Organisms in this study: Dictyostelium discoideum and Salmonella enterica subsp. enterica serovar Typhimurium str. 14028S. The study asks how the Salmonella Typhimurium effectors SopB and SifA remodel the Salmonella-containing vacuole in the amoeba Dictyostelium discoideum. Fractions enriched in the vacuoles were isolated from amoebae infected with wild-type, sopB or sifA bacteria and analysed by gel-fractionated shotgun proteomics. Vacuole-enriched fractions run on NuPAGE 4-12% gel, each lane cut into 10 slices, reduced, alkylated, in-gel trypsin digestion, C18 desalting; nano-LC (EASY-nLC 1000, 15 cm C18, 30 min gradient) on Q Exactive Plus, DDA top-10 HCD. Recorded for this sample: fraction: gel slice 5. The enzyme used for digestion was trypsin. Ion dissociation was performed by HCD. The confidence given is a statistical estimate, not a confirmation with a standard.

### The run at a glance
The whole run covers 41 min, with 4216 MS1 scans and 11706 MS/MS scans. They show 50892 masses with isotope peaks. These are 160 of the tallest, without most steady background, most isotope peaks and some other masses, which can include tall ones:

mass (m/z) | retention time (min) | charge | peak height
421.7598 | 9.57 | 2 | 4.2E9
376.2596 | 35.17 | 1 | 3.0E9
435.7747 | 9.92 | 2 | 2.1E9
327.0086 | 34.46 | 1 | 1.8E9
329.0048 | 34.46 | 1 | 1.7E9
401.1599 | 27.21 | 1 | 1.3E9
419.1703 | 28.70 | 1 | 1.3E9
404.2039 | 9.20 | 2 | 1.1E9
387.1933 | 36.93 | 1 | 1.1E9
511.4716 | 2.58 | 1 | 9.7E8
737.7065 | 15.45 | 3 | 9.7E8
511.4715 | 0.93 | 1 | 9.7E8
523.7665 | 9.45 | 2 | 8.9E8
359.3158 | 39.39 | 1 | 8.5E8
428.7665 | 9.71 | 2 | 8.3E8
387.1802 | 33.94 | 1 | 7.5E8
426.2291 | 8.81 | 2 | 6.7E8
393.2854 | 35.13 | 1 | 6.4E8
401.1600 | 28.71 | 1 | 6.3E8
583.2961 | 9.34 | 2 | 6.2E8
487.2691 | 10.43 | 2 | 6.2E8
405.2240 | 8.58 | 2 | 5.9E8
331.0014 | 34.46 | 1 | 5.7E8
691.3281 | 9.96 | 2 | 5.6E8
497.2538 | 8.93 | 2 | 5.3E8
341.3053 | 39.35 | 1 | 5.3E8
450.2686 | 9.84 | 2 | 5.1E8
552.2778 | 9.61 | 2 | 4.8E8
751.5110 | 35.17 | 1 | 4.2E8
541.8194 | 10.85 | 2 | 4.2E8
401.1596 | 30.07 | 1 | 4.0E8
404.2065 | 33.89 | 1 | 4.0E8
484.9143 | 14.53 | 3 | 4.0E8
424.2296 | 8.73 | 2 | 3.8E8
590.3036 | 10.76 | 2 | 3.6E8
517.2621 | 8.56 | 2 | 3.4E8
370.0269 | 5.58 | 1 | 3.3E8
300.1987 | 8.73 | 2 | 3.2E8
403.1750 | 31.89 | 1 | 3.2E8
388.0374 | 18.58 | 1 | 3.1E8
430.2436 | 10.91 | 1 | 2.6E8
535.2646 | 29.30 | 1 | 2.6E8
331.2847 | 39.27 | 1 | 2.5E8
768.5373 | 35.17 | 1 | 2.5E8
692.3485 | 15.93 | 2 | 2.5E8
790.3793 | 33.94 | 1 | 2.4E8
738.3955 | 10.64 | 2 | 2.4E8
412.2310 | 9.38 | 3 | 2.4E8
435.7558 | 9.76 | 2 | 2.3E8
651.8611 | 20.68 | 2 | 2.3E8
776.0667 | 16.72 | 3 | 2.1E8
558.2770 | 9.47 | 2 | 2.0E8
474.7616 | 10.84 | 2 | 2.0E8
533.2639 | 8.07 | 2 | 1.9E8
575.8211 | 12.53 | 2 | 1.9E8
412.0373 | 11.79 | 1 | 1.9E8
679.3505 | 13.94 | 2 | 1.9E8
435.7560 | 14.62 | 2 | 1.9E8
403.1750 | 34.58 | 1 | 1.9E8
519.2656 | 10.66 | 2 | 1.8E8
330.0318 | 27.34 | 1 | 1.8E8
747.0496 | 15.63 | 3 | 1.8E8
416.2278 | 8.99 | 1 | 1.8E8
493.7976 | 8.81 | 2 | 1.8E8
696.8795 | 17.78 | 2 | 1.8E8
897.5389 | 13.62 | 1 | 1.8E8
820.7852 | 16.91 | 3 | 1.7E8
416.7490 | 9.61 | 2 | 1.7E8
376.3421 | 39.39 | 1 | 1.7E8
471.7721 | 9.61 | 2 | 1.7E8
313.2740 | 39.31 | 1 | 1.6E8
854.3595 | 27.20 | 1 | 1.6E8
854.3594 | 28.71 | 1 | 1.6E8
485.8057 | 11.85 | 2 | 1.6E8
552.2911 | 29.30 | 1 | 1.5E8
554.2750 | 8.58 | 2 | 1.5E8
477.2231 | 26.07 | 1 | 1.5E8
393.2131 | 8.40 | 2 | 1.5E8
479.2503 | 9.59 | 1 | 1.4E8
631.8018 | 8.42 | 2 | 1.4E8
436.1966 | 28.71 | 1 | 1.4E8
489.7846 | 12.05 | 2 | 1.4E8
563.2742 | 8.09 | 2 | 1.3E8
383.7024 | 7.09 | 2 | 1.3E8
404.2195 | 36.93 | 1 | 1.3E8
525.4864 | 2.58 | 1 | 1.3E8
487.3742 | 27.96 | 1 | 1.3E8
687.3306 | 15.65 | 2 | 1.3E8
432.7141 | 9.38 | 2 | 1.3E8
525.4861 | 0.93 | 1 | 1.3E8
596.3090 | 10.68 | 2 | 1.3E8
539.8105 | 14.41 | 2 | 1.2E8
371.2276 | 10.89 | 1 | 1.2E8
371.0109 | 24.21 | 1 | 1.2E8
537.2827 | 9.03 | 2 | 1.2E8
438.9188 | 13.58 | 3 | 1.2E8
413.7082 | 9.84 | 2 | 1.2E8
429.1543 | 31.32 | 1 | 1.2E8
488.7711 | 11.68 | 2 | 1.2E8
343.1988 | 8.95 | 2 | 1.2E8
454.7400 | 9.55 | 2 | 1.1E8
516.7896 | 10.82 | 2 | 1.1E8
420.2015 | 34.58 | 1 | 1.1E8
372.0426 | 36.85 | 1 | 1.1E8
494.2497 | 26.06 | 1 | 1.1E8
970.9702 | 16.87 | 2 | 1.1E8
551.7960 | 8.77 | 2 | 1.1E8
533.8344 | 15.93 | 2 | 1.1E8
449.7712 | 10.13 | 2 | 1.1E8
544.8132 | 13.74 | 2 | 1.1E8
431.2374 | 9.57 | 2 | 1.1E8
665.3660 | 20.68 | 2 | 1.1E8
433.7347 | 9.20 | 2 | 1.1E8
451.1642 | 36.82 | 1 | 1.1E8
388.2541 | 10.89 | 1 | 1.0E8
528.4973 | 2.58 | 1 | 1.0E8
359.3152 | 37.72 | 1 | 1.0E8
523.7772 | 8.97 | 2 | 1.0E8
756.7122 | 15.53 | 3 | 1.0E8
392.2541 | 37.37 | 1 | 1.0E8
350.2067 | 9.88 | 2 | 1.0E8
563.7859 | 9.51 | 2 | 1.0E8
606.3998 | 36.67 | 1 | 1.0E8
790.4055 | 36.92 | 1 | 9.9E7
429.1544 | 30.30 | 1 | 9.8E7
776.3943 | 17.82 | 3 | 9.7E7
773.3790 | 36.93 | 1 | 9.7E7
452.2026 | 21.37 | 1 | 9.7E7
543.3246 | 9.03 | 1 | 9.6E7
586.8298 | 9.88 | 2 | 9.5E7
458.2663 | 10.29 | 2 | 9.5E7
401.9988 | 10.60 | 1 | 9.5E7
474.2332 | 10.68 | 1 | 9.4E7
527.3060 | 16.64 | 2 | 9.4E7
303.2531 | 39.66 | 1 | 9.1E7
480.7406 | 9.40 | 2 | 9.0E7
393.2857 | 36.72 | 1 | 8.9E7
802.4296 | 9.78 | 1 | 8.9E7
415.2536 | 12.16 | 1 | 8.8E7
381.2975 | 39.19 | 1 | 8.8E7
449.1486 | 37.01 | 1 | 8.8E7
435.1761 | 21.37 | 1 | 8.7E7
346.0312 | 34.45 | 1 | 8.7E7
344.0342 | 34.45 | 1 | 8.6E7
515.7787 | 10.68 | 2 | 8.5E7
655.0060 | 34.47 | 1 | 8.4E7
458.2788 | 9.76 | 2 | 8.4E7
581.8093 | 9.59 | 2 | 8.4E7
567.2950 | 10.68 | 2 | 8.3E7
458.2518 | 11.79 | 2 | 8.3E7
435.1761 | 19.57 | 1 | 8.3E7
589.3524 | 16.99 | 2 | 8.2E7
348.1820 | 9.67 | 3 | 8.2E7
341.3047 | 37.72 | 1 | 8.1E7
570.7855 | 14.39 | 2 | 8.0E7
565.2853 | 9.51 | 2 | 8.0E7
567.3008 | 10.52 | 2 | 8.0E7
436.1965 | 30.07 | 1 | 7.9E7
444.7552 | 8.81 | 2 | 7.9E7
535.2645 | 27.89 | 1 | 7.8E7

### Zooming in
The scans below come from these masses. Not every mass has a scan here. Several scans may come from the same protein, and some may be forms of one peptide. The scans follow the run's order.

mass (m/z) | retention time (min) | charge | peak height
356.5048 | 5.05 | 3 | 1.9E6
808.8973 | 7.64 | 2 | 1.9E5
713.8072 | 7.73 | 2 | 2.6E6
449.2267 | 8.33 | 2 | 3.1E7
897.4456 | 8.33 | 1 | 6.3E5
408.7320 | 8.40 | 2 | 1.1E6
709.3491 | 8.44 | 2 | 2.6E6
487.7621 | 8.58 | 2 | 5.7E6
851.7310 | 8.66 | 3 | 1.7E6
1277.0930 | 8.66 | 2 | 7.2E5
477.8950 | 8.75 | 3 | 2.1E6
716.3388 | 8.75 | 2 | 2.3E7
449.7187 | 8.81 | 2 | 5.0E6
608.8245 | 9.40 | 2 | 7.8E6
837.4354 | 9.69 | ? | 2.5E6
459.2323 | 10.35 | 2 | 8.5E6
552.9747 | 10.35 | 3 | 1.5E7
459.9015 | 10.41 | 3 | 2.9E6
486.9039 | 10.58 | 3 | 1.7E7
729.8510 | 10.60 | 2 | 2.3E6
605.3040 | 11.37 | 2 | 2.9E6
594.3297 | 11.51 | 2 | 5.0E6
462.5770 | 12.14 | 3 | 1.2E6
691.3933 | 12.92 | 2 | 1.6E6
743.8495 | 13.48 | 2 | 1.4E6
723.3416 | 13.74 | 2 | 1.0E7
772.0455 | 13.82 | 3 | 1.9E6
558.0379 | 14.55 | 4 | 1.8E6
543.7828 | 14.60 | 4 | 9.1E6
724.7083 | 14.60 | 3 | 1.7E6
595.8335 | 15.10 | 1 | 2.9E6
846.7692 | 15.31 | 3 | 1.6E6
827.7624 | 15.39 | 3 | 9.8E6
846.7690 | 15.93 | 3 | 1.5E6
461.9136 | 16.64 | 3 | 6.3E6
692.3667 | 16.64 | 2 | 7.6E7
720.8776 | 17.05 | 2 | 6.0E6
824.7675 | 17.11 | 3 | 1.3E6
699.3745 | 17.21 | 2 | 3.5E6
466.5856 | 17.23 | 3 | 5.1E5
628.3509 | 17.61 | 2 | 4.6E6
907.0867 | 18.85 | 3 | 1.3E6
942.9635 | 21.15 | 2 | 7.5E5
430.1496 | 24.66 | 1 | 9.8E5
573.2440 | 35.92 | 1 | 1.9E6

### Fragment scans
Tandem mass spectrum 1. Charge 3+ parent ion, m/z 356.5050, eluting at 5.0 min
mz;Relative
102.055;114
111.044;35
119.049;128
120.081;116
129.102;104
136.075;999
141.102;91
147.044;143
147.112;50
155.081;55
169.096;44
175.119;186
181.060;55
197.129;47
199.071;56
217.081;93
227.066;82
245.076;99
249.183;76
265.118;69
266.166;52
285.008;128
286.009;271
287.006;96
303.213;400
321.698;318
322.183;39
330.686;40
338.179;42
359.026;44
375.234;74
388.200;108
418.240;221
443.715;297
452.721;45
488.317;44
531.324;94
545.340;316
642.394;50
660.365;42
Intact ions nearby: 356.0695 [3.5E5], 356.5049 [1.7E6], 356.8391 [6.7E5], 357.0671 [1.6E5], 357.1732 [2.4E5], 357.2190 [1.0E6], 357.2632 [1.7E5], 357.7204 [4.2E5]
Interpreted peaks: imm. E 102.055 | imm. Y 136.075 | y1 175.119 | internal ED-CO 217.081 | internal ED-H2O 227.066 | internal ED 245.076 | a2 265.118 | y4(2+) 266.166 | y2 303.213 | y5(2+) 330.686 | y6(2+) 388.200 | y3 418.240 | y7-H2O(2+) 443.715 | y7(2+) 452.721 | y4 531.324 | y5 660.365
Call: YEDEIS[+27.9949]KR
Estimated confidence: 0.90

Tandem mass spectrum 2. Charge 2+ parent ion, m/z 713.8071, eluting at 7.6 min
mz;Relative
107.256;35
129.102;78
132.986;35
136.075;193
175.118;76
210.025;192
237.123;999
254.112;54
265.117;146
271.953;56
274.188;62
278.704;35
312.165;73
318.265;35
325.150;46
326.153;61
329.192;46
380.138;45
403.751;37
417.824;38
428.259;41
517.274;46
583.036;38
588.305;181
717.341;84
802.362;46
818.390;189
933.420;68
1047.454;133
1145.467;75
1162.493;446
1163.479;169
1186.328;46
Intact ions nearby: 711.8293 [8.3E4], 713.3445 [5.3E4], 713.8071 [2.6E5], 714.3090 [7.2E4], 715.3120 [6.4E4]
Interpreted peaks: imm. Y 136.075 | y1 175.118 | a2 237.123 | b2 265.117 | y2 274.188 | b3 380.138 | y4 517.274 | y5 588.305 | y6 717.341 | y7 818.390 | y8 933.420 | y9 1047.454 | y10-NH3 1145.467 | y10 1162.493
Call: TYDNDTEANEVR
Estimated confidence: 0.99
Source protein: RNase P protein subunit (drpp25, Q54U04)

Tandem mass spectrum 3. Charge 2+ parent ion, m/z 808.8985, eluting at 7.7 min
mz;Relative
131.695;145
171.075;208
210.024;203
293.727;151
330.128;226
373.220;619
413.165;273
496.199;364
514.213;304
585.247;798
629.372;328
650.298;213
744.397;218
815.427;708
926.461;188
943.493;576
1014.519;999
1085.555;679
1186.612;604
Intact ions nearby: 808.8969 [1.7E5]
Interpreted peaks: b3 330.128 | y3 373.220 | b4-H2O 413.165 | b5-H2O 514.213 | b6-H2O 585.247 | y5 629.372 | y6 744.397 | y7 815.427 | y8-NH3 926.461 | y8 943.493 | y9 1014.519 | y10 1085.555 | y11 1186.612
Call: [+42.0106]-ADTTTAAQADQKPTR
Estimated confidence: 0.99
Source protein: Small ribosomal subunit protein uS5 (rps2, P27685)

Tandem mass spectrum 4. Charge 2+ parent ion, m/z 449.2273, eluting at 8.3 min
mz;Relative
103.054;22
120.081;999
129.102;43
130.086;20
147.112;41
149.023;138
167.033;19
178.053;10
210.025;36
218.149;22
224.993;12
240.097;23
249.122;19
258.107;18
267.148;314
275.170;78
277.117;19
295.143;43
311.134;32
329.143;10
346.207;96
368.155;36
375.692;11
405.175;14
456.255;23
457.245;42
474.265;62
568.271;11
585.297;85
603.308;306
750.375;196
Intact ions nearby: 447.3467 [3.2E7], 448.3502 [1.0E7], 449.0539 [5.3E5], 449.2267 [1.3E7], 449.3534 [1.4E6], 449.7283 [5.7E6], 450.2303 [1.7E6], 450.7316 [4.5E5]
Interpreted peaks: imm. F 120.081 | y1-H2O 129.102 | y1-NH3 130.086 | y1 147.112 | y2 218.149 | internal EQ-H2O 240.097 | internal FE-CO 249.122 | internal EQ 258.107 | a2 267.148 | y3 275.170 | internal FE 277.117 | b2 295.143 | internal EQA-H2O 311.134 | internal EQA 329.143 | y4 346.207 | y7(2+) 375.692 | internal FEQ 405.175 | y5 474.265 | y6-H2O 585.297 | y6 603.308 | y7 750.375
Call: FFEQAGAK
Estimated confidence: 0.99
Source protein: Glutamate dehydrogenase, mitochondrial (gluD, Q54KB7)

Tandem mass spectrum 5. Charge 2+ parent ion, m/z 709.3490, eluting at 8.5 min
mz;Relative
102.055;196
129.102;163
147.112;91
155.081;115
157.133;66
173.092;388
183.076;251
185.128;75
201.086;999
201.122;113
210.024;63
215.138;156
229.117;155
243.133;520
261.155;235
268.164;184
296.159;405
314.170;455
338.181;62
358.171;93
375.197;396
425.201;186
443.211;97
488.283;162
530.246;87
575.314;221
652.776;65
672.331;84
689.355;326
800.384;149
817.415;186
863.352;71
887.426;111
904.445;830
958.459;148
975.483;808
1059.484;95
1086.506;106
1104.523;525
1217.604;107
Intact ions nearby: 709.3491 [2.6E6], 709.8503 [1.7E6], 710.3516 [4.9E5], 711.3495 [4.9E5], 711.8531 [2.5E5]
Interpreted peaks: a1 102.055 | y1-H2O 129.102 | y1 147.112 | internal AL-CO 157.133 | a2 173.092 | b2-H2O 183.076 | internal AL 185.128 | b2 201.086 | internal SL 201.122 | internal LE-CO 215.138 | internal LE 243.133 | y2 261.155 | b3-H2O 296.159 | b3 314.170 | y3-NH3 358.171 | y3 375.197 | b4-H2O 425.201 | b4 443.211 | y4 488.283 | y5 575.314 | y6-NH3 672.331 | y6 689.355 | y7-NH3 800.384 | y7 817.415 | y8-NH3 887.426 | y8 904.445 | y9-NH3 958.459 | y9 975.483 | y10-H2O 1086.506 | y10 1104.523 | y11 1217.604
Call: EALEASQNSLNNK
Estimated confidence: 0.99
Source protein: Cortexillin-2 (ctxB, Q550R2)

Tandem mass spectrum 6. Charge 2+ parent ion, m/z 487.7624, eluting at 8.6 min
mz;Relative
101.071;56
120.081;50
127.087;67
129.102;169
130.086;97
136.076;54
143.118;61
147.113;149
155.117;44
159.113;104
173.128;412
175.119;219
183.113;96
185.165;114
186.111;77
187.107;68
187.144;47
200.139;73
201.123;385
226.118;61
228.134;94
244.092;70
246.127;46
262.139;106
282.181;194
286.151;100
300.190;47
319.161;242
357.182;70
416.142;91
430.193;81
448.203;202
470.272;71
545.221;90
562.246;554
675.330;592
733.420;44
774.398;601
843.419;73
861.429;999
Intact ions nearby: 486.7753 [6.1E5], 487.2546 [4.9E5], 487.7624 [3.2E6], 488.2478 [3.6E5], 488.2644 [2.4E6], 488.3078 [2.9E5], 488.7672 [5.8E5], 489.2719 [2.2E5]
Interpreted peaks: y1-H2O 129.102 | y1-NH3 130.086 | y1 147.113 | internal SV-CO 159.113 | a2 173.128 | b2-H2O 183.113 | internal SV 187.107 | internal IN-CO 200.139 | b2 201.123 | internal IN 228.134 | internal NE 244.092 | y2 262.139 | b3-H2O 282.181 | b3 300.190 | y3 319.161 | internal NEGD 416.142 | y4-H2O 430.193 | y4 448.203 | y5-NH3 545.221 | y5 562.246 | y6 675.330 | y7 774.398 | y8-H2O 843.419 | y8 861.429
Call: ISVINEGDK
Estimated confidence: 0.99
Source protein: Cortexillin-2 (ctxB, Q550R2)

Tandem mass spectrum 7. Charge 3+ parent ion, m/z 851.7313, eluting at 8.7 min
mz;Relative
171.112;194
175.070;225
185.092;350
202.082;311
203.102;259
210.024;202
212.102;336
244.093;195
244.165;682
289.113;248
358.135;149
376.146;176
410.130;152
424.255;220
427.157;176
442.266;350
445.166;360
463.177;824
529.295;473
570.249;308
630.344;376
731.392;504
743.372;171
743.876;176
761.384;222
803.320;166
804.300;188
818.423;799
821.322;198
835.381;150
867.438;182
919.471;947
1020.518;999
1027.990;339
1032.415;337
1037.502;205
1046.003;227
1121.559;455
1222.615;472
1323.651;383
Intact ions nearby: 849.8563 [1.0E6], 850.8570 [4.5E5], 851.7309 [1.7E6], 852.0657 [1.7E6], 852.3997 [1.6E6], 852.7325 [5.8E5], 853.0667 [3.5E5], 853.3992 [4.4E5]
Interpreted peaks: b2 175.070 | internal SP 185.092 | internal SN 202.082 | internal TT 203.102 | internal PN 212.102 | b3-H2O 244.093 | y2 244.165 | internal SSN 289.113 | b4-H2O 358.135 | b4 376.146 | y4-H2O 424.255 | y4 442.266 | b5-H2O 445.166 | b5 463.177 | y5 529.295 | internal PSSSPN 570.249 | y6 630.344 | y7 731.392 | y15(2+) 761.384 | b9-H2O 803.320 | b9-NH3 804.300 | y8 818.423 | b9 821.322 | y9 919.471 | y10 1020.518 | b11 1032.415 | y21-NH3(2+) 1037.502 | y21(2+) 1046.003 | y11 1121.559 | y12 1222.615 | y13 1323.651
Call: SSSNSPSSSPNPTTTTTTSTTSPTPK
Estimated confidence: 0.99
Source protein: RNase P protein subunit (drpp25, Q54U04)

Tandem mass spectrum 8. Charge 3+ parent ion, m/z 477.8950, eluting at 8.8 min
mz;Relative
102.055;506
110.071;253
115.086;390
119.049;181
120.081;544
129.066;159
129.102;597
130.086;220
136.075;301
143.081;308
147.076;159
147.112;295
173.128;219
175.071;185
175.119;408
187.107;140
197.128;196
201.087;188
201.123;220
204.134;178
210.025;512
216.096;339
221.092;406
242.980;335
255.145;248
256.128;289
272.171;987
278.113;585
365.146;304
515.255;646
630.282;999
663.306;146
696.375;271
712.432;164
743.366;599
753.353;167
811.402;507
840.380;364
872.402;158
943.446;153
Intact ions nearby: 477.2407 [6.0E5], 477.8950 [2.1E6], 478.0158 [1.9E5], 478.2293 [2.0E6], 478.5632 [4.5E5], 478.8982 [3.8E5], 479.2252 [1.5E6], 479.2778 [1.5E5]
Interpreted peaks: imm. E 102.055 | a2 147.076 | b2 175.071 | y1 175.119 | y2-NH3 255.145 | b3-H2O 256.128 | y2 272.171 | y4 515.255 | y5 630.282 | y6 743.366 | y7 872.402 | y8 943.446
Call: SSVSQAEIDNEPR
Estimated confidence: 0.99
Source protein: Glutamate dehydrogenase, mitochondrial (gluD, Q54KB7)

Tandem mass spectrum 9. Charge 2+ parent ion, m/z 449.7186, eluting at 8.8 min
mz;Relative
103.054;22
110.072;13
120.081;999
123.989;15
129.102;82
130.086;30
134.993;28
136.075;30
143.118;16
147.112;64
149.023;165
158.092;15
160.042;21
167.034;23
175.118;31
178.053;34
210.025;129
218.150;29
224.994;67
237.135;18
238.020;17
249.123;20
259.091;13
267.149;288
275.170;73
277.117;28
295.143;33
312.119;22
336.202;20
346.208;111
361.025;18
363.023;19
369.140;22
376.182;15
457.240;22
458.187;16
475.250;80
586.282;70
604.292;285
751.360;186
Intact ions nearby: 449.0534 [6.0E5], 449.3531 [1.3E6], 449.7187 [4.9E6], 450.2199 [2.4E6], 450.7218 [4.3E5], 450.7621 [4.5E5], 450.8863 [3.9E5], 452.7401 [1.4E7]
Relative to scan 4, the neutral mass is about 0.98 Da heavier. Shared peaks include that scan's b2, y1, y2, y3 and y4. Moved by the same mass, divided by the ion's charge: that scan's y5 to 475.250, y6 to 604.292, y7 to 751.360, y7(2+) to 376.182.
Interpreted peaks: imm. F 120.081 | y1-H2O 129.102 | y1-NH3 130.086 | y1 147.112 | y2 218.150 | internal FE-CO 249.123 | internal EQ[+0.9840] 259.091 | a2 267.149 | y3 275.170 | internal FE 277.117 | b2 295.143 | y4 346.208 | y7(2+) 376.182 | y5 475.250 | y6-H2O 586.282 | y6 604.292 | y7 751.360
Call: FFEQ[+0.9840]AGAK
Estimated confidence: 0.99
Source protein: Glutamate dehydrogenase, mitochondrial (gluD, Q54KB7)

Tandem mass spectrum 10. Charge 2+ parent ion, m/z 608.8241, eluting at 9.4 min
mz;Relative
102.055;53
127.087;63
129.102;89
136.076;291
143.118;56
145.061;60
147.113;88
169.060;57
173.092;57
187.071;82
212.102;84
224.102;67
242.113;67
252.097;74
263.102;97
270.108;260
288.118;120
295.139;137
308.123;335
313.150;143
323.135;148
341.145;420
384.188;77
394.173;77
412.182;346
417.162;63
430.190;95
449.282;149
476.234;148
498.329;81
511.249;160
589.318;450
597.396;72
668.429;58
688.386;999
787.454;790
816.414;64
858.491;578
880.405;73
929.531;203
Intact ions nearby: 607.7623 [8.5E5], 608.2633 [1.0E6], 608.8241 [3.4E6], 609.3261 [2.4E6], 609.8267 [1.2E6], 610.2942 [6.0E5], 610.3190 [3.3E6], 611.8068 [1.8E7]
Interpreted peaks: imm. E 102.055 | y1-H2O 129.102 | y1 147.113 | b3-H2O 212.102 | b4-H2O 341.145 | y4 476.234 | b6-H2O 511.249 | y5 589.318 | y6 688.386 | y8 858.491
Call: TGAEGIVLEQ[+0.9840]AK
Estimated confidence: 0.55
Alternative assignments: TGEAGIVLEQ[+0.9840]AK, probability 0.30
The peaks leave doubt about the order of one residue pair.
Source protein: Kinesin-related protein 5 (kif5, Q8T135), if the peptide is right

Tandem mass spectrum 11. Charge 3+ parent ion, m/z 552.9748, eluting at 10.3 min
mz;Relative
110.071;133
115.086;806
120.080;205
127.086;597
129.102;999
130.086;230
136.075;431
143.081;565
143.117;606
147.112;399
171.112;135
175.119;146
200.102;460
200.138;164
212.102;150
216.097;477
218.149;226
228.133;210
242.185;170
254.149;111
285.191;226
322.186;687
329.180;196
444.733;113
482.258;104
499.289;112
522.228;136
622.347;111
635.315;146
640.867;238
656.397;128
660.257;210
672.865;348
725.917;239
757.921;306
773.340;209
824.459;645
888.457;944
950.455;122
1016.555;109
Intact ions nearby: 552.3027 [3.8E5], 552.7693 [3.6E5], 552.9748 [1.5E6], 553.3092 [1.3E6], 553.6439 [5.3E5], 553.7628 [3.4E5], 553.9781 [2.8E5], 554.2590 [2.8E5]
Interpreted peaks: a2 115.086 | y1-H2O 129.102 | y1-NH3 130.086 | b2 143.081 | y1 147.112 | b3 200.102 | internal PGV 254.149 | internal LTN 329.180 | y8(2+) 444.733 | y4 522.228 | y11(2+) 622.347 | y5 635.315 | y12-CH4SO(2+) 640.867 | y12(2+) 672.865 | y14-CH4SO(2+) 725.917 | y14(2+) 757.921 | y8-CH4SO 824.459 | y8 888.457 | y9 1016.555
Call: AAGLTNLKPGVLNNM[+15.9949]K
Estimated confidence: 0.99
Source protein: Glutamate dehydrogenase, mitochondrial (gluD, Q54KB7)

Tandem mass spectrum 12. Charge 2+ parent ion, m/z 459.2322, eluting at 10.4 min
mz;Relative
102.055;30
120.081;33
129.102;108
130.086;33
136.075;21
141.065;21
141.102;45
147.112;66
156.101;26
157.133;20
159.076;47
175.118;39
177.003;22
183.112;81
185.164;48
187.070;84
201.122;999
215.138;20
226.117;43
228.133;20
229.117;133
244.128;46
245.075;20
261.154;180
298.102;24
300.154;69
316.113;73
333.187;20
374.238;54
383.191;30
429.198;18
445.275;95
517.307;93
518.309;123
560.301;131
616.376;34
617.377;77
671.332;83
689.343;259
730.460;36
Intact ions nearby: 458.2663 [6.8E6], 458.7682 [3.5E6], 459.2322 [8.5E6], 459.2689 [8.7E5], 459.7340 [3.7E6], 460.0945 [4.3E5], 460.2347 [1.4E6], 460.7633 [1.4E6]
Interpreted peaks: imm. E 102.055 | y1-H2O 129.102 | y1-NH3 130.086 | y1 147.112 | a2 201.122 | internal LN 228.133 | b2 229.117 | y2-NH3 244.128 | internal ED 245.075 | y2 261.154 | internal EDA-H2O 298.102 | internal EDA 316.113 | y3 374.238 | internal LEDA 429.198 | y4 445.275 | y5 560.301 | y6-H2O 671.332 | y6 689.343
Call: DLEDALNK
Estimated confidence: 0.99
Source protein: Cortexillin-2 (ctxB, Q550R2)
Another precursor seems to contribute: GELVALASR [z=2] - y1 175.118 | b2 187.070 | b3 300.154 | y3 333.187 | y5 517.307 | y6 616.376

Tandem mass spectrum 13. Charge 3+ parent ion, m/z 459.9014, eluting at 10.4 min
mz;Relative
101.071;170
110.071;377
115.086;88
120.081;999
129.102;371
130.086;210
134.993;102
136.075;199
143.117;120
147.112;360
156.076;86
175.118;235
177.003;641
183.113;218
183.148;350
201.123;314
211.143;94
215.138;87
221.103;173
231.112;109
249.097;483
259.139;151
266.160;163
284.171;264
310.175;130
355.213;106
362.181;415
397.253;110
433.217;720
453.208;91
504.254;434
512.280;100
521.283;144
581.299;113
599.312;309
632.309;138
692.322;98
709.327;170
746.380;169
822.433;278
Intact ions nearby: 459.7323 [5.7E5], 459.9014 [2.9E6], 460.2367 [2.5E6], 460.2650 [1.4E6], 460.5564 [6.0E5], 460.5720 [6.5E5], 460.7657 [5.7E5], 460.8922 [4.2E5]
Interpreted peaks: imm. Q 101.071 | imm. H 110.071 | imm. F 120.081 | y1-H2O 129.102 | y1-NH3 130.086 | y1 147.112 | a2 221.103 | b2 249.097 | y2-H2O 266.160 | y2 284.171 | b3 362.181 | y3 397.253 | b4 433.217 | internal SDIH 453.208 | b5 504.254 | y4 512.280 | y5-H2O 581.299 | y5 599.312 | b6 632.309 | y6 746.380
Call: [-17.0265]-QHLAAQFSDIHK
Estimated confidence: 0.99
Source protein: Cortexillin-2 (ctxB, Q550R2)

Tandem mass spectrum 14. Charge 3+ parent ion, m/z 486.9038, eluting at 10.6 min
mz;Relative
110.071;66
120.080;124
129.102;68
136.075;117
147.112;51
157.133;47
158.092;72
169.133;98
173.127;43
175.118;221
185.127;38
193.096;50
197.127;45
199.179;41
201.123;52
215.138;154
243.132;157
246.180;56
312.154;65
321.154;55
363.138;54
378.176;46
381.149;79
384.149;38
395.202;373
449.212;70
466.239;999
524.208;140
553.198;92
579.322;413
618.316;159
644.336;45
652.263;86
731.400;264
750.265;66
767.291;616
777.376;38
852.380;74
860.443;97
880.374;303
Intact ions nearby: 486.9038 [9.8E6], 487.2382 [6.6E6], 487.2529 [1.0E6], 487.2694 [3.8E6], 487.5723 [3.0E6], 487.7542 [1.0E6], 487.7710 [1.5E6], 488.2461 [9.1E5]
Interpreted peaks: imm. H 110.071 | imm. Y 136.075 | internal IA-CO 157.133 | y1-NH3 158.092 | y1 175.118 | internal IA 185.127 | y2-NH3 321.154 | b3-H2O 363.138 | y3-NH3 378.176 | b3 381.149 | b7(2+) 384.149 | y3 395.202 | y4-NH3 449.212 | y4 466.239 | b5 553.198 | y5 579.322 | b6 652.263 | b7-NH3 750.265 | b7 767.291 | a8 852.380 | b8 880.374
Call: NEHGDVDIIAGYR
Estimated confidence: 0.99
Source protein: Glutamate dehydrogenase, mitochondrial (gluD, Q54KB7)

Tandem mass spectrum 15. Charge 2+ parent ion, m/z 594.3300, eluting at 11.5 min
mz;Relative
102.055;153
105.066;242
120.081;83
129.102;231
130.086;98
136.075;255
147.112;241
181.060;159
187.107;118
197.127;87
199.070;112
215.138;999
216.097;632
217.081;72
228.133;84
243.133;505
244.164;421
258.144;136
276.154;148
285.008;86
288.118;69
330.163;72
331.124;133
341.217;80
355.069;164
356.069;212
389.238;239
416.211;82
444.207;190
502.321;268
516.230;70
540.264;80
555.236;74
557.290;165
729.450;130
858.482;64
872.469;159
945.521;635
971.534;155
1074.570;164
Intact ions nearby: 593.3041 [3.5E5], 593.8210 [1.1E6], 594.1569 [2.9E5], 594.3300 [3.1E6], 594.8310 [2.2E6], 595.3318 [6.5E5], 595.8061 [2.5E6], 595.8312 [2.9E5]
Interpreted peaks: imm. E 102.055 | y1-H2O 129.102 | y1-NH3 130.086 | y1 147.112 | internal ES-H2O 199.070 | a2 215.138 | internal ES 217.081 | internal NI 228.133 | b2 243.133 | y2-H2O 258.144 | y2 276.154 | b3 330.163 | internal SEN 331.124 | internal NIL 341.217 | y3 389.238 | internal SENI 444.207 | y4 502.321 | b5-H2O 555.236 | y6 729.450 | y7 858.482 | y8 945.521 | y9 1074.570
Call: LESENILIEK
Estimated confidence: 0.99
Source protein: Cortexillin-2 (ctxB, Q550R2)

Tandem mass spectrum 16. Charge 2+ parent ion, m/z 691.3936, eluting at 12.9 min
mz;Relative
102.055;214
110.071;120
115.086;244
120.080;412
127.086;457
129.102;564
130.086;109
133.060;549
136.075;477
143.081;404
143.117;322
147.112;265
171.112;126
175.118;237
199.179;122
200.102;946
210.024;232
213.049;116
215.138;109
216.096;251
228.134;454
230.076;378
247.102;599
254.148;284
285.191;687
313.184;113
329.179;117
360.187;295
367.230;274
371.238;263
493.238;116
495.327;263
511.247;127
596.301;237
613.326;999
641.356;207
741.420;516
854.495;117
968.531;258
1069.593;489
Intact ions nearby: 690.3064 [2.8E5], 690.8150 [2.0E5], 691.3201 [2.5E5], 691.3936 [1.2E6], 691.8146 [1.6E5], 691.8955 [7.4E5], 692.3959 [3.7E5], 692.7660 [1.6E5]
Relative to scan 11, this peptide measures about 275.13 Da lighter. Recurring here: that scan's b2 and b3. Moved by the same mass: that scan's y4 to 247.102 (y2 here), y5 to 360.187 (y3 here), y8 to 613.326 (y6 here), y9 to 741.420 (y7 here).
Interpreted peaks: a2 115.086 | y1 133.060 | b2 143.081 | internal GL-CO 143.117 | internal GL 171.112 | b3 200.102 | internal LT 215.138 | internal TN 216.096 | internal NL 228.134 | y2-NH3 230.076 | y2 247.102 | internal PGV 254.148 | a4 285.191 | b4 313.184 | internal LTN 329.179 | y3 360.187 | internal PGVL 367.230 | b6-NH3 511.247 | y6-NH3 596.301 | y6 613.326 | b7 641.356 | y7 741.420 | y10 1069.593
Call: AAGLTNLKPGVLNN
Estimated confidence: 0.99
Source protein: Glutamate dehydrogenase, mitochondrial (gluD, Q54KB7)

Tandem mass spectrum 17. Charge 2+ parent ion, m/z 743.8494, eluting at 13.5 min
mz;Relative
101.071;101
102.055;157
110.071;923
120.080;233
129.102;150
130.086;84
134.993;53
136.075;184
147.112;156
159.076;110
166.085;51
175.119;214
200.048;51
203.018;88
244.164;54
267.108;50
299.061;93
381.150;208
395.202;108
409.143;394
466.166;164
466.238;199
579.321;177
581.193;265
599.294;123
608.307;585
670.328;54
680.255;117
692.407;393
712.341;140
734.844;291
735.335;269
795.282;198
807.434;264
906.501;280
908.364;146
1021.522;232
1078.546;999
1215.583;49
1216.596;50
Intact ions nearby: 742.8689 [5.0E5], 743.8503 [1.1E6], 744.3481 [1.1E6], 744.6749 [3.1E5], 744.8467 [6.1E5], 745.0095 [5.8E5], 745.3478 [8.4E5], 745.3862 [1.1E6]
Against scan 14, this peptide measures about 27.99 Da heavier. The peaks in common include scan 14's y1, y3, y4 and y5. Shifted by that mass: that scan's b3 to 409.143, b5 to 581.193, b6 to 680.255, b7 to 795.282, b8 to 908.364.
Interpreted peaks: imm. E 102.055 | imm. H 110.071 | imm. Y 136.075 | y1 175.119 | internal EH 267.108 | a3 381.150 | y3 395.202 | b3 409.143 | b4 466.166 | y4 466.238 | y5 579.321 | b5 581.193 | y11-H2O(2+) 599.294 | y11(2+) 608.307 | b6 680.255 | y6 692.407 | precursor-H2O(2+) 734.844 | precursor-NH3(2+) 735.335 | b7 795.282 | y7 807.434 | y8 906.501 | b8 908.364 | y9 1021.522 | y10 1078.546
Call: [+27.9949]-NEHGDVDIIAGYR
Estimated confidence: 0.90
Source protein: Glutamate dehydrogenase, mitochondrial (gluD, Q54KB7)

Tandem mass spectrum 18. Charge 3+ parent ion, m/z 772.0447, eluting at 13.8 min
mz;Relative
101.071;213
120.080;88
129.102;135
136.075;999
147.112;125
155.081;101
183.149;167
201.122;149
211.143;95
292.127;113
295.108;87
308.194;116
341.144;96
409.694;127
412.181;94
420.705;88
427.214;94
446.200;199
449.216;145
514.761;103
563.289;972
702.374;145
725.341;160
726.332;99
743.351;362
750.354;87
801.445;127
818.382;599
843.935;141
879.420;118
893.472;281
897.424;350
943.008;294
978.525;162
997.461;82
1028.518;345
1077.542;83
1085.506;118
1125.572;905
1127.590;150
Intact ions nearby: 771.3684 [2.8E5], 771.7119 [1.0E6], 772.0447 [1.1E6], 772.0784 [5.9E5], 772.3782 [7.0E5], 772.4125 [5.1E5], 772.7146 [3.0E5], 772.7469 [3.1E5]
Interpreted peaks: imm. Q 101.071 | y1-H2O 129.102 | imm. Y 136.075 | y1 147.112 | internal PG 155.081 | internal PL-CO 183.149 | internal PL 211.143 | internal YQ 292.127 | internal PPL 308.194 | y7(2+) 409.694 | b4 427.214 | internal PGYQ 446.200 | y9(2+) 514.761 | y10(2+) 563.289 | b7-H2O 725.341 | b7-NH3 726.332 | b7 743.351 | y7 818.382 | b9-H2O 879.420 | b9 897.424 | y9 1028.518 | y10 1125.572
Call: TPLDTTNPGYQPPLPESETQK with an M+1 precursor
Estimated confidence: 0.85
Source protein: RNase P protein subunit (drpp25, Q54U04)

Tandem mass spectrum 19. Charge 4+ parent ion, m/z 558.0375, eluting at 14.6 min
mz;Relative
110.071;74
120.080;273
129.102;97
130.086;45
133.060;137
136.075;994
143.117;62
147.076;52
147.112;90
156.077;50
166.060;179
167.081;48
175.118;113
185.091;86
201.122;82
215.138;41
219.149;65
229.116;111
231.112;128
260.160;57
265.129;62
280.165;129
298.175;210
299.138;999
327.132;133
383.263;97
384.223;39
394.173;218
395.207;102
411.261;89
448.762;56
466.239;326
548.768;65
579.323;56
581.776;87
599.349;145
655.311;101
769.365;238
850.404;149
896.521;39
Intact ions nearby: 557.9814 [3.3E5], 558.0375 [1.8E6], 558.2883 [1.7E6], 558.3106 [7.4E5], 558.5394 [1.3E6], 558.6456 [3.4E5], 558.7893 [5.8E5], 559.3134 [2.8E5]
Interpreted peaks: imm. H 110.071 | imm. F 120.080 | imm. Y 136.075 | y1 175.118 | a2 201.122 | b2 229.116 | y4 466.239 | y5 579.323 | b13(2+) 769.365
Call: VEFPIKNEH[+57.0215]GDVDIIAGYR
Estimated confidence: 0.10
Alternative assignments: VEFPIKNEHGDVD[+57.0215]IIAGYR, probability 0.10; VEFPIKNEHGD[+57.0215]VDIIAGYR, probability 0.10; VEFPIKNE[+57.0215]HGDVDIIAGYR, probability 0.05
Localization is not certain.
Source protein: Glutamate dehydrogenase, mitochondrial (gluD, Q54KB7), if the peptide is right

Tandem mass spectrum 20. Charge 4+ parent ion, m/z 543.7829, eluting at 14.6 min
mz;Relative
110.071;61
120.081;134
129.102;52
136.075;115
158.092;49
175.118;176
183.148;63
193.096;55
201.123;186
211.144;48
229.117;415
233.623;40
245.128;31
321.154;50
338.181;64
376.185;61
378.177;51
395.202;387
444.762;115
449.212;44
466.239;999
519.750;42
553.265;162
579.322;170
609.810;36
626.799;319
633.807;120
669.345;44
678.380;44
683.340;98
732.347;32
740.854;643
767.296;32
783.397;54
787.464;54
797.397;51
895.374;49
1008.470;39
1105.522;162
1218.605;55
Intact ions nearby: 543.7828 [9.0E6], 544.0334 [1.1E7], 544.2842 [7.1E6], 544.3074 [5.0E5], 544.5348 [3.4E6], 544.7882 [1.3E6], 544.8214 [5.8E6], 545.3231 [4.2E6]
Against scan 14, the neutral mass is about 713.41 Da heavier. Shared peaks include scan 14's y1, y3, y4 and y5. Shifted by that mass, divided by the ion's charge: that scan's b7(2+) to 740.854 (b13(2+) here).
Interpreted peaks: imm. H 110.071 | imm. F 120.081 | imm. Y 136.075 | y1-NH3 158.092 | y1 175.118 | internal PI-CO 183.148 | a2 201.123 | internal PI 211.144 | b2 229.117 | y4(2+) 233.623 | internal FP 245.128 | y2-NH3 321.154 | y2 338.181 | b3 376.185 | y3-NH3 378.177 | y3 395.202 | y4-NH3 449.212 | y4 466.239 | y5 579.322 | b11(2+) 633.807 | b12(2+) 683.340 | b13-NH3(2+) 732.347 | b13(2+) 740.854 | b14(2+) 797.397
Call: VEFPIKNEHGDVDIIAGYR
Estimated confidence: 0.99
Source protein: Glutamate dehydrogenase, mitochondrial (gluD, Q54KB7)

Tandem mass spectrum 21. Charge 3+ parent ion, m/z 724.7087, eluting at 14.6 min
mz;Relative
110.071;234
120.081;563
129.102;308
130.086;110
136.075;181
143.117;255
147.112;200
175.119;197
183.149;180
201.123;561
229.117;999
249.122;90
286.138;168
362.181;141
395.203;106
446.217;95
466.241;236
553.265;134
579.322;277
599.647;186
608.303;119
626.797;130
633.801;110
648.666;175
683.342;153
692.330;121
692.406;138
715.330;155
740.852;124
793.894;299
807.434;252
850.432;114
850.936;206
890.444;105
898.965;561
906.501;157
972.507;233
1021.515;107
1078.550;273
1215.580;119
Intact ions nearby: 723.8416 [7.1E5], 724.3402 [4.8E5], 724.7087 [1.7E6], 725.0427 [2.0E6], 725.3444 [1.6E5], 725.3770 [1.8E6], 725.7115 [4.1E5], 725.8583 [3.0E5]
The same neutral mass as scan 20, in a different charge state and at about the same time. The peaks in common include scan 20's b2, b11(2+), b12(2+), b13(2+), y1, y3, y4 and y5.
Interpreted peaks: imm. H 110.071 | imm. F 120.081 | imm. Y 136.075 | y1 175.119 | a2 201.123 | b2 229.117 | y3 395.203 | y4 466.241 | y5 579.322 | y16(3+) 599.647 | y11(2+) 608.303 | b11(2+) 633.801 | y17(3+) 648.666 | b12(2+) 683.342 | y6 692.406 | b13(2+) 740.852 | y14(2+) 793.894 | y7 807.434 | y15(2+) 850.432 | y15(2+) M+1 850.936 | y16-NH3(2+) 890.444 | y16(2+) 898.965 | y8 906.501 | y17(2+) 972.507 | y9 1021.515 | y10 1078.550
Call: VEFPIKNEHGDVDIIAGYR
Estimated confidence: 0.99
Source protein: Glutamate dehydrogenase, mitochondrial (gluD, Q54KB7)

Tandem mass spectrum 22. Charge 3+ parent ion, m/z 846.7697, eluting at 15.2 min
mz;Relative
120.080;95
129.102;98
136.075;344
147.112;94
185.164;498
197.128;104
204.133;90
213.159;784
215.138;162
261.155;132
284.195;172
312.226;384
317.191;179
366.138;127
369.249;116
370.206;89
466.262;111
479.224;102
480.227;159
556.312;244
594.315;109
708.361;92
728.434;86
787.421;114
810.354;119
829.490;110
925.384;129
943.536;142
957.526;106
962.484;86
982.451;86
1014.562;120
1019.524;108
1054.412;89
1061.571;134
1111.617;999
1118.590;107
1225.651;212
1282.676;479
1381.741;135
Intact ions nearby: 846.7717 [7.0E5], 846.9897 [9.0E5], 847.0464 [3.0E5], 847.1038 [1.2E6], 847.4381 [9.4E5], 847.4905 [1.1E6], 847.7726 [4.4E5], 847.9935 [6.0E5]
Interpreted peaks: y1-H2O 129.102 | imm. Y 136.075 | y1 147.112 | a2 185.164 | b2 213.159 | y2 261.155 | b3 284.195 | y7 787.421 | y9 957.526 | b10 1019.524 | b11 1118.590
Call: VIAVAEH[+57.0215]NGAVYNADGLNIDALNK
Estimated confidence: 0.15
Alternative assignments: VIAVAE[+57.0215]HNGAVYNADGLNIDALNK, probability 0.10; VIAVAEHNGAVYNADGLNID[+57.0215]ALNK, probability 0.05; VIAVAEHNGAVYNAD[+57.0215]GLNIDALNK, probability 0.05
Localization is not certain.
Source protein: Glutamate dehydrogenase, mitochondrial (gluD, Q54KB7), if the peptide is right

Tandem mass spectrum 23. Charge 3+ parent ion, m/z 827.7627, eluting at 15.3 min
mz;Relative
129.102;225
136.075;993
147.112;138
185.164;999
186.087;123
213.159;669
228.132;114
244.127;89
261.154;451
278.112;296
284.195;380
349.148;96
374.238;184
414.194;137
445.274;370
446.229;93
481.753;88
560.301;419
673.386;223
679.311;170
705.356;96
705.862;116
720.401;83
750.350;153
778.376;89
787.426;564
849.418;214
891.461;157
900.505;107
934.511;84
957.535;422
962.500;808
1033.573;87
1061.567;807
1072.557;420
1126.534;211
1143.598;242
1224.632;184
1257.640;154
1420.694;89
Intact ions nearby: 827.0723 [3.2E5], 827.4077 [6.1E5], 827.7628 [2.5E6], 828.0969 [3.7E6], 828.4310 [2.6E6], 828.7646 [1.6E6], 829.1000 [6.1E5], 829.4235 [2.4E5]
Interpreted peaks: y1-H2O 129.102 | imm. Y 136.075 | y1 147.112 | a2 185.164 | internal NA 186.087 | b2 213.159 | internal LN 228.132 | y2-NH3 244.127 | y2 261.154 | internal YN 278.112 | b3 284.195 | internal YNA 349.148 | y3 374.238 | internal NIDA 414.194 | y4 445.274 | b10(2+) 481.753 | y5 560.301 | y6 673.386 | b14(2+) 705.356 | b14(2+) M+1 705.862 | b7 720.401 | y7 787.426 | b9 891.461 | y8 900.505 | a10 934.511 | y9 957.535 | b10 962.500 | a11 1033.573 | b11 1061.567 | y10 1072.557 | y22-NH3(2+) 1126.534 | y11 1143.598 | b12 1224.632 | y12 1257.640 | y13 1420.694
Call: VIAVAEHNGAVYNADGLNIDALNK
Estimated confidence: 0.99
Source protein: Glutamate dehydrogenase, mitochondrial (gluD, Q54KB7)

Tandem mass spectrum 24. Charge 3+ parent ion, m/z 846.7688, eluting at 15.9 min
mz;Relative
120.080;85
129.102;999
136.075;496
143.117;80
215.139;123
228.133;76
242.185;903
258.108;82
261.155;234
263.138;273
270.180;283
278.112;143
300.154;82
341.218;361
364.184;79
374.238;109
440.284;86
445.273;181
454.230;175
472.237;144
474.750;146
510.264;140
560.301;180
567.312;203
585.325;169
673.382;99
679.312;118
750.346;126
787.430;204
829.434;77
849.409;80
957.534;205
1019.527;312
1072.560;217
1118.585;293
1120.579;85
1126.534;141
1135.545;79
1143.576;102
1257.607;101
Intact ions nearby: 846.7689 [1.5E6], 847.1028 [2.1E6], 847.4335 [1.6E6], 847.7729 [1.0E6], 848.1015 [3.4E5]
Compared with scan 23, this peptide measures about 57.02 Da heavier. The peaks in common include that scan's y2, y3, y4, y5, y6, y7, y9 and y10. Shifted by that mass, divided by the ion's charge: that scan's b2 to 270.180, b3 to 341.218, b10 to 1019.527, b10(2+) to 510.264, b11 to 1118.585.
Interpreted peaks: a1 129.102 | imm. Y 136.075 | internal LN 228.133 | a2 242.185 | y2 261.155 | internal VY 263.138 | b2 270.180 | internal YN 278.112 | internal VAE 300.154 | b3 341.218 | y3 374.238 | b4 440.284 | y4 445.273 | b9(2+) 474.750 | b10(2+) 510.264 | y5 560.301 | y6 673.382 | y7 787.430 | y9 957.534 | b10 1019.527 | y10 1072.560 | b11 1118.585 | y22-NH3(2+) 1126.534
Call: [+57.0215]-VIAVAEHNGAVYNADGLNIDALNK
Estimated confidence: 0.70
Source protein: Glutamate dehydrogenase, mitochondrial (gluD, Q54KB7), if the peptide is right

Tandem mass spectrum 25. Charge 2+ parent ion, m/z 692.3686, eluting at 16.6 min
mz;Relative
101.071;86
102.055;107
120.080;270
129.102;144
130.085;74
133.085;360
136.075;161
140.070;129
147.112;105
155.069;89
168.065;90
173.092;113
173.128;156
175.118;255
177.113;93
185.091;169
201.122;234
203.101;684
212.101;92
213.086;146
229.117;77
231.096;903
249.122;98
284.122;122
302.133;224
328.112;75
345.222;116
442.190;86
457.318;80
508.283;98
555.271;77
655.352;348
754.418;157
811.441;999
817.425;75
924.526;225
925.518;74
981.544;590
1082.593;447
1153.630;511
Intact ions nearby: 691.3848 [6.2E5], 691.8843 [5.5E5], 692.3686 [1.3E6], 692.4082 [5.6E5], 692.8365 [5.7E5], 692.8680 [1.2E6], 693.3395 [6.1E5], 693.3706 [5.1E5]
Interpreted peaks: imm. E 102.055 | imm. F 120.080 | imm. Y 136.075 | internal AT 173.092 | y1 175.118 | a2 203.101 | b2-H2O 213.086 | b2 231.096 | b3-H2O 284.122 | b3 302.133 | y3 345.222 | b5-H2O 442.190 | y4 508.283 | b6-H2O 555.271 | y5 655.352 | y6 754.418 | y7 811.441 | y8 924.526 | y9 981.544 | y10 1082.593 | y11 1153.630
Call: TEATGLGVFYGIR
Estimated confidence: 0.99
Source protein: Glutamate dehydrogenase, mitochondrial (gluD, Q54KB7)

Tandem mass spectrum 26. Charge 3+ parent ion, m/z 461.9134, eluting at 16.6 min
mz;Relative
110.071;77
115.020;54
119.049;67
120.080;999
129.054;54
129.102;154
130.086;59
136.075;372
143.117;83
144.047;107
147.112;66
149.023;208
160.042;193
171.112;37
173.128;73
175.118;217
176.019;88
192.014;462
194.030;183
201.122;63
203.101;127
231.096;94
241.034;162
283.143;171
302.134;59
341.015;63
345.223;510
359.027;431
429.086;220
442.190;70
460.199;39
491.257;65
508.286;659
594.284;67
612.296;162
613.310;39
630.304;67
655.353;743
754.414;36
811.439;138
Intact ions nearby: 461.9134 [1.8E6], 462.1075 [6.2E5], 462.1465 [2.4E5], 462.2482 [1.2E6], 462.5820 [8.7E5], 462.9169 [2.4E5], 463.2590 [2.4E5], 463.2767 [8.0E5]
Same neutral mass as scan 25, at another charge and at about the same time. The peaks in common include scan 25's b2, b3, y1, y3, y4, y5, y6 and y7.
Interpreted peaks: imm. F 120.080 | imm. Y 136.075 | internal GL-CO 143.117 | internal GL 171.112 | y1 175.118 | a2 203.101 | b2 231.096 | b3 302.134 | y3 345.223 | b5-H2O 442.190 | b5 460.199 | y4-NH3 491.257 | y4 508.286 | b7-H2O 612.296 | b7 630.304 | y5 655.353 | y6 754.414 | y7 811.439
Call: TEATGLGVFYGIR
Estimated confidence: 0.99
Source protein: Glutamate dehydrogenase, mitochondrial (gluD, Q54KB7)

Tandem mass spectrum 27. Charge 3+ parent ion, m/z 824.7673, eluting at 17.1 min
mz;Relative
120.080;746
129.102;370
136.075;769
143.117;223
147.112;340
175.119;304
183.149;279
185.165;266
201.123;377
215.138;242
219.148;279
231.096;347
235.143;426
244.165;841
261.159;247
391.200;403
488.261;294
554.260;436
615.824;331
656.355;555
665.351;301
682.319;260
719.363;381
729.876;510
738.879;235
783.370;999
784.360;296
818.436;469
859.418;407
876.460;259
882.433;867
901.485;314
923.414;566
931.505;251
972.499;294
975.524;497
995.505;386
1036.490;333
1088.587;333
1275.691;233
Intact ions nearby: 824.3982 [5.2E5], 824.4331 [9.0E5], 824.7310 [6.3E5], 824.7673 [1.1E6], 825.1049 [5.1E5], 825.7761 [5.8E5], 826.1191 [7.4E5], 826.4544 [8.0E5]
Interpreted peaks: y1-H2O 129.102 | imm. Y 136.075 | y1 147.112 | internal VT 201.123 | internal IT 215.138 | internal TE 231.096 | y2 244.165 | y3 391.200 | b9(2+) 488.261 | y4 554.260 | b13-H2O(2+) 665.351 | y5 682.319 | y6-CH4SO 719.363 | b14-H2O(2+) 729.876 | b14(2+) 738.879 | y6 783.370 | precursor-H2O(3+) 818.436 | y7 882.433 | b9 975.524 | y8 995.505 | b10 1088.587
Call: VPGLHQITEIGTTEIVTQYM[+15.9949]PK with an M+1 precursor
Estimated confidence: 0.90
Source protein: RNase P protein subunit (drpp25, Q54U04)

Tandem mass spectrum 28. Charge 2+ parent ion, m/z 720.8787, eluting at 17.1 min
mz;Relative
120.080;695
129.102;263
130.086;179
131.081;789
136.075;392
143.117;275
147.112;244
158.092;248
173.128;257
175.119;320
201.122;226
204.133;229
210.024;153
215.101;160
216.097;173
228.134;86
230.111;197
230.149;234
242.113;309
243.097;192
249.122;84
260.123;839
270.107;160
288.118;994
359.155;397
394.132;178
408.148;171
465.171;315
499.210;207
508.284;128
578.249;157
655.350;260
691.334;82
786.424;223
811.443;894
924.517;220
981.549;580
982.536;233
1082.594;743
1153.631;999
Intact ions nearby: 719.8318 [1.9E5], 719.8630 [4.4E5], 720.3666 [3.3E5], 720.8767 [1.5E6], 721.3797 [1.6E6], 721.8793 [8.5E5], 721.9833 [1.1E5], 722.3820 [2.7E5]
Interpreted peaks: imm. F 120.080 | imm. Y 136.075 | y1-NH3 158.092 | y1 175.119 | internal GLG 228.134 | internal ATG 230.111 | a2 260.123 | b2-H2O 270.107 | b2 288.118 | b3 359.155 | b5-H2O 499.210 | y4 508.284 | y5 655.350 | y7 811.443 | y8 924.517 | y9 981.549 | y10 1082.594 | y11 1153.631
Call: TE[+57.0215]ATGLGVFYGIR
Estimated confidence: 0.40
Alternative assignments: [+57.0215]-TEATGLGVFYGIR, probability 0.35
Localization is not certain.
Source protein: Glutamate dehydrogenase, mitochondrial (gluD, Q54KB7), if the peptide is right

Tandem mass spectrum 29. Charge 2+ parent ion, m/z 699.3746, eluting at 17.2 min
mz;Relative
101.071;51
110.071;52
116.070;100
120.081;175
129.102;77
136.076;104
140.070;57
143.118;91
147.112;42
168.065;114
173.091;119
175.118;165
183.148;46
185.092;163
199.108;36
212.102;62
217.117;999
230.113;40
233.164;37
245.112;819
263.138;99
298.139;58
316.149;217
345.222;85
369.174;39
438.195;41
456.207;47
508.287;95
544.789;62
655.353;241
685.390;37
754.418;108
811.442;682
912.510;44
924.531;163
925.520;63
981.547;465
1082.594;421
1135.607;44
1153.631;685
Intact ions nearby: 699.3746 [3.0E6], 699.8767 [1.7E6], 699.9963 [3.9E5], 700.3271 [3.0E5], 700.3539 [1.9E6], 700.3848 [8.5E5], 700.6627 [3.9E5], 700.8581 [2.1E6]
Against scan 25, this peptide measures about 14.01 Da heavier. The peaks in common include scan 25's y4, y5, y6, y7, y8, y9, y10 and y11. Moved by the same mass: scan 25's b2 to 245.112, b3 to 316.149.
Interpreted peaks: imm. F 120.081 | imm. Y 136.076 | internal AT 173.091 | y1 175.118 | internal ATG-H2O 212.102 | a2 217.117 | internal ATG 230.113 | b2 245.112 | b3-H2O 298.139 | b3 316.149 | y3 345.222 | b5-H2O 456.207 | y4 508.287 | y5 655.353 | y6 754.418 | y7 811.442 | y8 924.531 | y9 981.547 | y10 1082.594 | y11 1153.631
Call: TE[+14.0157]ATGLGVFYGIR
Estimated confidence: 0.85
Source protein: Glutamate dehydrogenase, mitochondrial (gluD, Q54KB7)

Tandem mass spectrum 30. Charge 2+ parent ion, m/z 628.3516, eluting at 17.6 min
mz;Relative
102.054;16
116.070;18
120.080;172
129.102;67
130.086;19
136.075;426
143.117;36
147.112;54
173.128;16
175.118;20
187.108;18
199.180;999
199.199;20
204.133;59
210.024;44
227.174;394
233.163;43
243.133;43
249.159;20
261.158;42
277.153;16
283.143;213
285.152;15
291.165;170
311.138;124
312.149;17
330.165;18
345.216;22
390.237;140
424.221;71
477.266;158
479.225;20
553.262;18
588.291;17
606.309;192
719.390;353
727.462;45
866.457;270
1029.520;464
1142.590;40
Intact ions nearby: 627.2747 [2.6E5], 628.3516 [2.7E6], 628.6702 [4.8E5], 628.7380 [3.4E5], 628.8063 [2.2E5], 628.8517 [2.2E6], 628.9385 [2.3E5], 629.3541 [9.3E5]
Interpreted peaks: imm. E 102.054 | imm. F 120.080 | y1-H2O 129.102 | y1-NH3 130.086 | imm. Y 136.075 | y1 147.112 | y2-NH3 187.108 | a2 199.180 | y2 204.133 | b2 227.174 | internal FL-CO 233.163 | internal LE 243.133 | internal IY-CO 249.159 | internal FL 261.158 | internal IY 277.153 | internal YF-CO 283.143 | y3 291.165 | internal YF 311.138 | internal LES 330.165 | b3 390.237 | internal IYF 424.221 | y5 477.266 | internal YFLE 553.262 | y6-H2O 588.291 | y6 606.309 | y7 719.390 | b7 866.457 | y9 1029.520
Call: LIYFLESVSGK
Estimated confidence: 0.99
Source protein: Cortexillin-2 (ctxB, Q550R2)

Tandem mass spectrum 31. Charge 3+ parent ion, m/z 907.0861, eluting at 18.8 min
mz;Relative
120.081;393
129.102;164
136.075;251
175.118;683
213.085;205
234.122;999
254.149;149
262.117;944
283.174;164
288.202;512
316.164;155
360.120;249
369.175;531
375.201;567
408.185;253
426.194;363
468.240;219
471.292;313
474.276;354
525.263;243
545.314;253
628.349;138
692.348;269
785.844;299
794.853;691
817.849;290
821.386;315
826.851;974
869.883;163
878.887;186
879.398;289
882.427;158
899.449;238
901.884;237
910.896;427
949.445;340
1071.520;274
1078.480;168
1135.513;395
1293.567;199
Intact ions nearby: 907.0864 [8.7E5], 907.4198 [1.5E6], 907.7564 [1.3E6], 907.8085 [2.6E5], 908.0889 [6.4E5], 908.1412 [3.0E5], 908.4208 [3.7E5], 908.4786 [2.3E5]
Interpreted peaks: imm. F 120.081 | y1 175.118 | internal PD 213.085 | a2 234.122 | internal PGV 254.149 | b2 262.117 | y2 288.202 | internal PDM[+15.9949] 360.120 | internal PGVD 369.175 | b3 375.201 | internal PGVDV 468.240 | y3 474.276 | y4 545.314 | y5-CH4SO 628.349 | y5 692.348 | y14-CH4SO(2+) 794.853 | y14-H2O(2+) 817.849 | y6 821.386 | y14(2+) 826.851 | b9-NH3 882.427 | b9 899.449 | y16-H2O(2+) 901.884 | y16(2+) 910.896 | y7 949.445 | y8 1078.480 | y9 1135.513 | y11 1293.567
Call: NFIGPGVDVPAPDM[+15.9949]GTGEQEM[+15.9949]AWIR
Estimated confidence: 0.99
Source protein: Glutamate dehydrogenase, mitochondrial (gluD, Q54KB7)

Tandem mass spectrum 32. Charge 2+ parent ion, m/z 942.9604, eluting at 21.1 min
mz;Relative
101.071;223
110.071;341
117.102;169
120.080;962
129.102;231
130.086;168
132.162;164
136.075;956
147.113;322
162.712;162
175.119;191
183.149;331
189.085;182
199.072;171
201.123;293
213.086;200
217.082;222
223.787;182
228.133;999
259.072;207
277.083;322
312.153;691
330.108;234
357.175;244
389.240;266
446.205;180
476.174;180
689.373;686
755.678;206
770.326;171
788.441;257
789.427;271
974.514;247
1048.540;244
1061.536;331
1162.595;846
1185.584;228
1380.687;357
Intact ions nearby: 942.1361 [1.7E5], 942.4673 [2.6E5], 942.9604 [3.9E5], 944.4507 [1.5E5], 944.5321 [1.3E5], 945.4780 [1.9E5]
Interpreted peaks: imm. Q 101.071 | imm. F 120.080 | y1-H2O 129.102 | y1-NH3 130.086 | y1 147.113 | b2 228.133 | b3 357.175 | y3 389.240 | internal QEM[+15.9949]A 476.174 | y6 689.373 | y7 788.441 | y8 974.514 | y9 1061.536 | y10 1162.595 | y12 1380.687
Call: VQEM[+15.9949]AFTSWVNSVLEK with an M+1 precursor
Estimated confidence: 0.90
Source protein: Cortexillin-2 (ctxB, Q550R2)

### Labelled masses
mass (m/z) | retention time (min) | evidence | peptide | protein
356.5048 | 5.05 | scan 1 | YEDEIS[+27.9949]KR | -
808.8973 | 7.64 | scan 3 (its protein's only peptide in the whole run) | [+42.0106]-ADTTTAAQADQKPTR | rps2 (rests on one peptide)
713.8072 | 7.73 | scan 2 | TYDNDTEANEVR | drpp25
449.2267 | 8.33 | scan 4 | FFEQAGAK | gluD
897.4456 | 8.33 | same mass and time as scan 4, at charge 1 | FFEQAGAK | gluD
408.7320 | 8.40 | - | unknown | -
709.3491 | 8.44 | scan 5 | EALEASQNSLNNK | ctxB
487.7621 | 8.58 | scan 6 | ISVINEGDK | ctxB
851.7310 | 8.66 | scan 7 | SSSNSPSSSPNPTTTTTTSTTSPTPK | drpp25
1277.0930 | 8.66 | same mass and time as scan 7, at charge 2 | SSSNSPSSSPNPTTTTTTSTTSPTPK | drpp25
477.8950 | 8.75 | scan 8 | SSVSQAEIDNEPR | gluD
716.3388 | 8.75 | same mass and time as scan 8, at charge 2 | SSVSQAEIDNEPR | gluD
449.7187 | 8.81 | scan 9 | FFEQ[+0.9840]AGAK | gluD
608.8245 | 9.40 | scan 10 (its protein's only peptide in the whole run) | TGAEGIVLEQ[+0.9840]AK (uncertain) | kif5, if the peptide is right (rests on one peptide)
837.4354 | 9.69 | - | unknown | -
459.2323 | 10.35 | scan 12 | DLEDALNK | ctxB
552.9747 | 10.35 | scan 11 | AAGLTNLKPGVLNNM[+15.9949]K | gluD
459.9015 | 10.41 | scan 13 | [-17.0265]-QHLAAQFSDIHK | ctxB
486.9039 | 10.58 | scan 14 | NEHGDVDIIAGYR | gluD
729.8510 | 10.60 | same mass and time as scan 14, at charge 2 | NEHGDVDIIAGYR | gluD
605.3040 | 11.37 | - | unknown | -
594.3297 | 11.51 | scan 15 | LESENILIEK | ctxB
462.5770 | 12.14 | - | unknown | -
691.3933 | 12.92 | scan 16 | AAGLTNLKPGVLNN | gluD
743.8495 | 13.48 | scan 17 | [+27.9949]-NEHGDVDIIAGYR | gluD
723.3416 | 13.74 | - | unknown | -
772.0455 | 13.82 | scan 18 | TPLDTTNPGYQPPLPESETQK with an M+1 precursor | drpp25
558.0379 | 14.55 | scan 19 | VEFPIKNEH[+57.0215]GDVDIIAGYR (only a guess) | gluD, if the peptide is right
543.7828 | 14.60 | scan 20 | VEFPIKNEHGDVDIIAGYR | gluD
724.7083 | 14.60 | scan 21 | VEFPIKNEHGDVDIIAGYR | gluD
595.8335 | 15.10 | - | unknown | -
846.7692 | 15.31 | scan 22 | VIAVAEH[+57.0215]NGAVYNADGLNIDALNK (only a guess) | gluD, if the peptide is right
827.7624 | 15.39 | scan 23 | VIAVAEHNGAVYNADGLNIDALNK | gluD
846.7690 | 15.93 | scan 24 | [+57.0215]-VIAVAEHNGAVYNADGLNIDALNK (uncertain) | gluD, if the peptide is right
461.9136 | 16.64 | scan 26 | TEATGLGVFYGIR | gluD
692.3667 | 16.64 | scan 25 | TEATGLGVFYGIR | gluD
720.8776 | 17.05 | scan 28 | TE[+57.0215]ATGLGVFYGIR (only a guess) | gluD, if the peptide is right
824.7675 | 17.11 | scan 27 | VPGLHQITEIGTTEIVTQYM[+15.9949]PK with an M+1 precursor | drpp25
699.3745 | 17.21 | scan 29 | TE[+14.0157]ATGLGVFYGIR | gluD
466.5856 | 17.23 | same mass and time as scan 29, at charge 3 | TE[+14.0157]ATGLGVFYGIR | gluD
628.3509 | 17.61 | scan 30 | LIYFLESVSGK | ctxB
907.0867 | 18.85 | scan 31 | NFIGPGVDVPAPDM[+15.9949]GTGEQEM[+15.9949]AWIR | gluD
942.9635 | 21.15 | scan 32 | VQEM[+15.9949]AFTSWVNSVLEK with an M+1 precursor | ctxB
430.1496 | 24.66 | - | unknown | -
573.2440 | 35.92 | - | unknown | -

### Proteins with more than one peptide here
- Scans 2, 7, 18 and 27: 4 peptides of RNase P protein subunit (drpp25, Q54U04). These scans cover residues 10-21, 71-92, 115-135 and 344-369 of its 369 residues.
- Scans 4, 8, 9, 11, 14, 16, 17, 20, 21, 23, 25, 26, 29 and 31: 9 peptides of Glutamate dehydrogenase, mitochondrial (gluD, Q54KB7). These scans cover residues 26-38, 50-65, 73-91, 168-192, 223-235 and 273-304 of its 502 residues. Scans 19, 22, 24 and 28 may belong here too.
- Scans 5, 6, 12, 13, 15, 30 and 32: 7 peptides of Cortexillin-2 (ctxB, Q550R2). These scans cover residues 10-25, 44-54, 118-126, 237-249, 273-280, 367-378 and 418-427 of its 441 residues.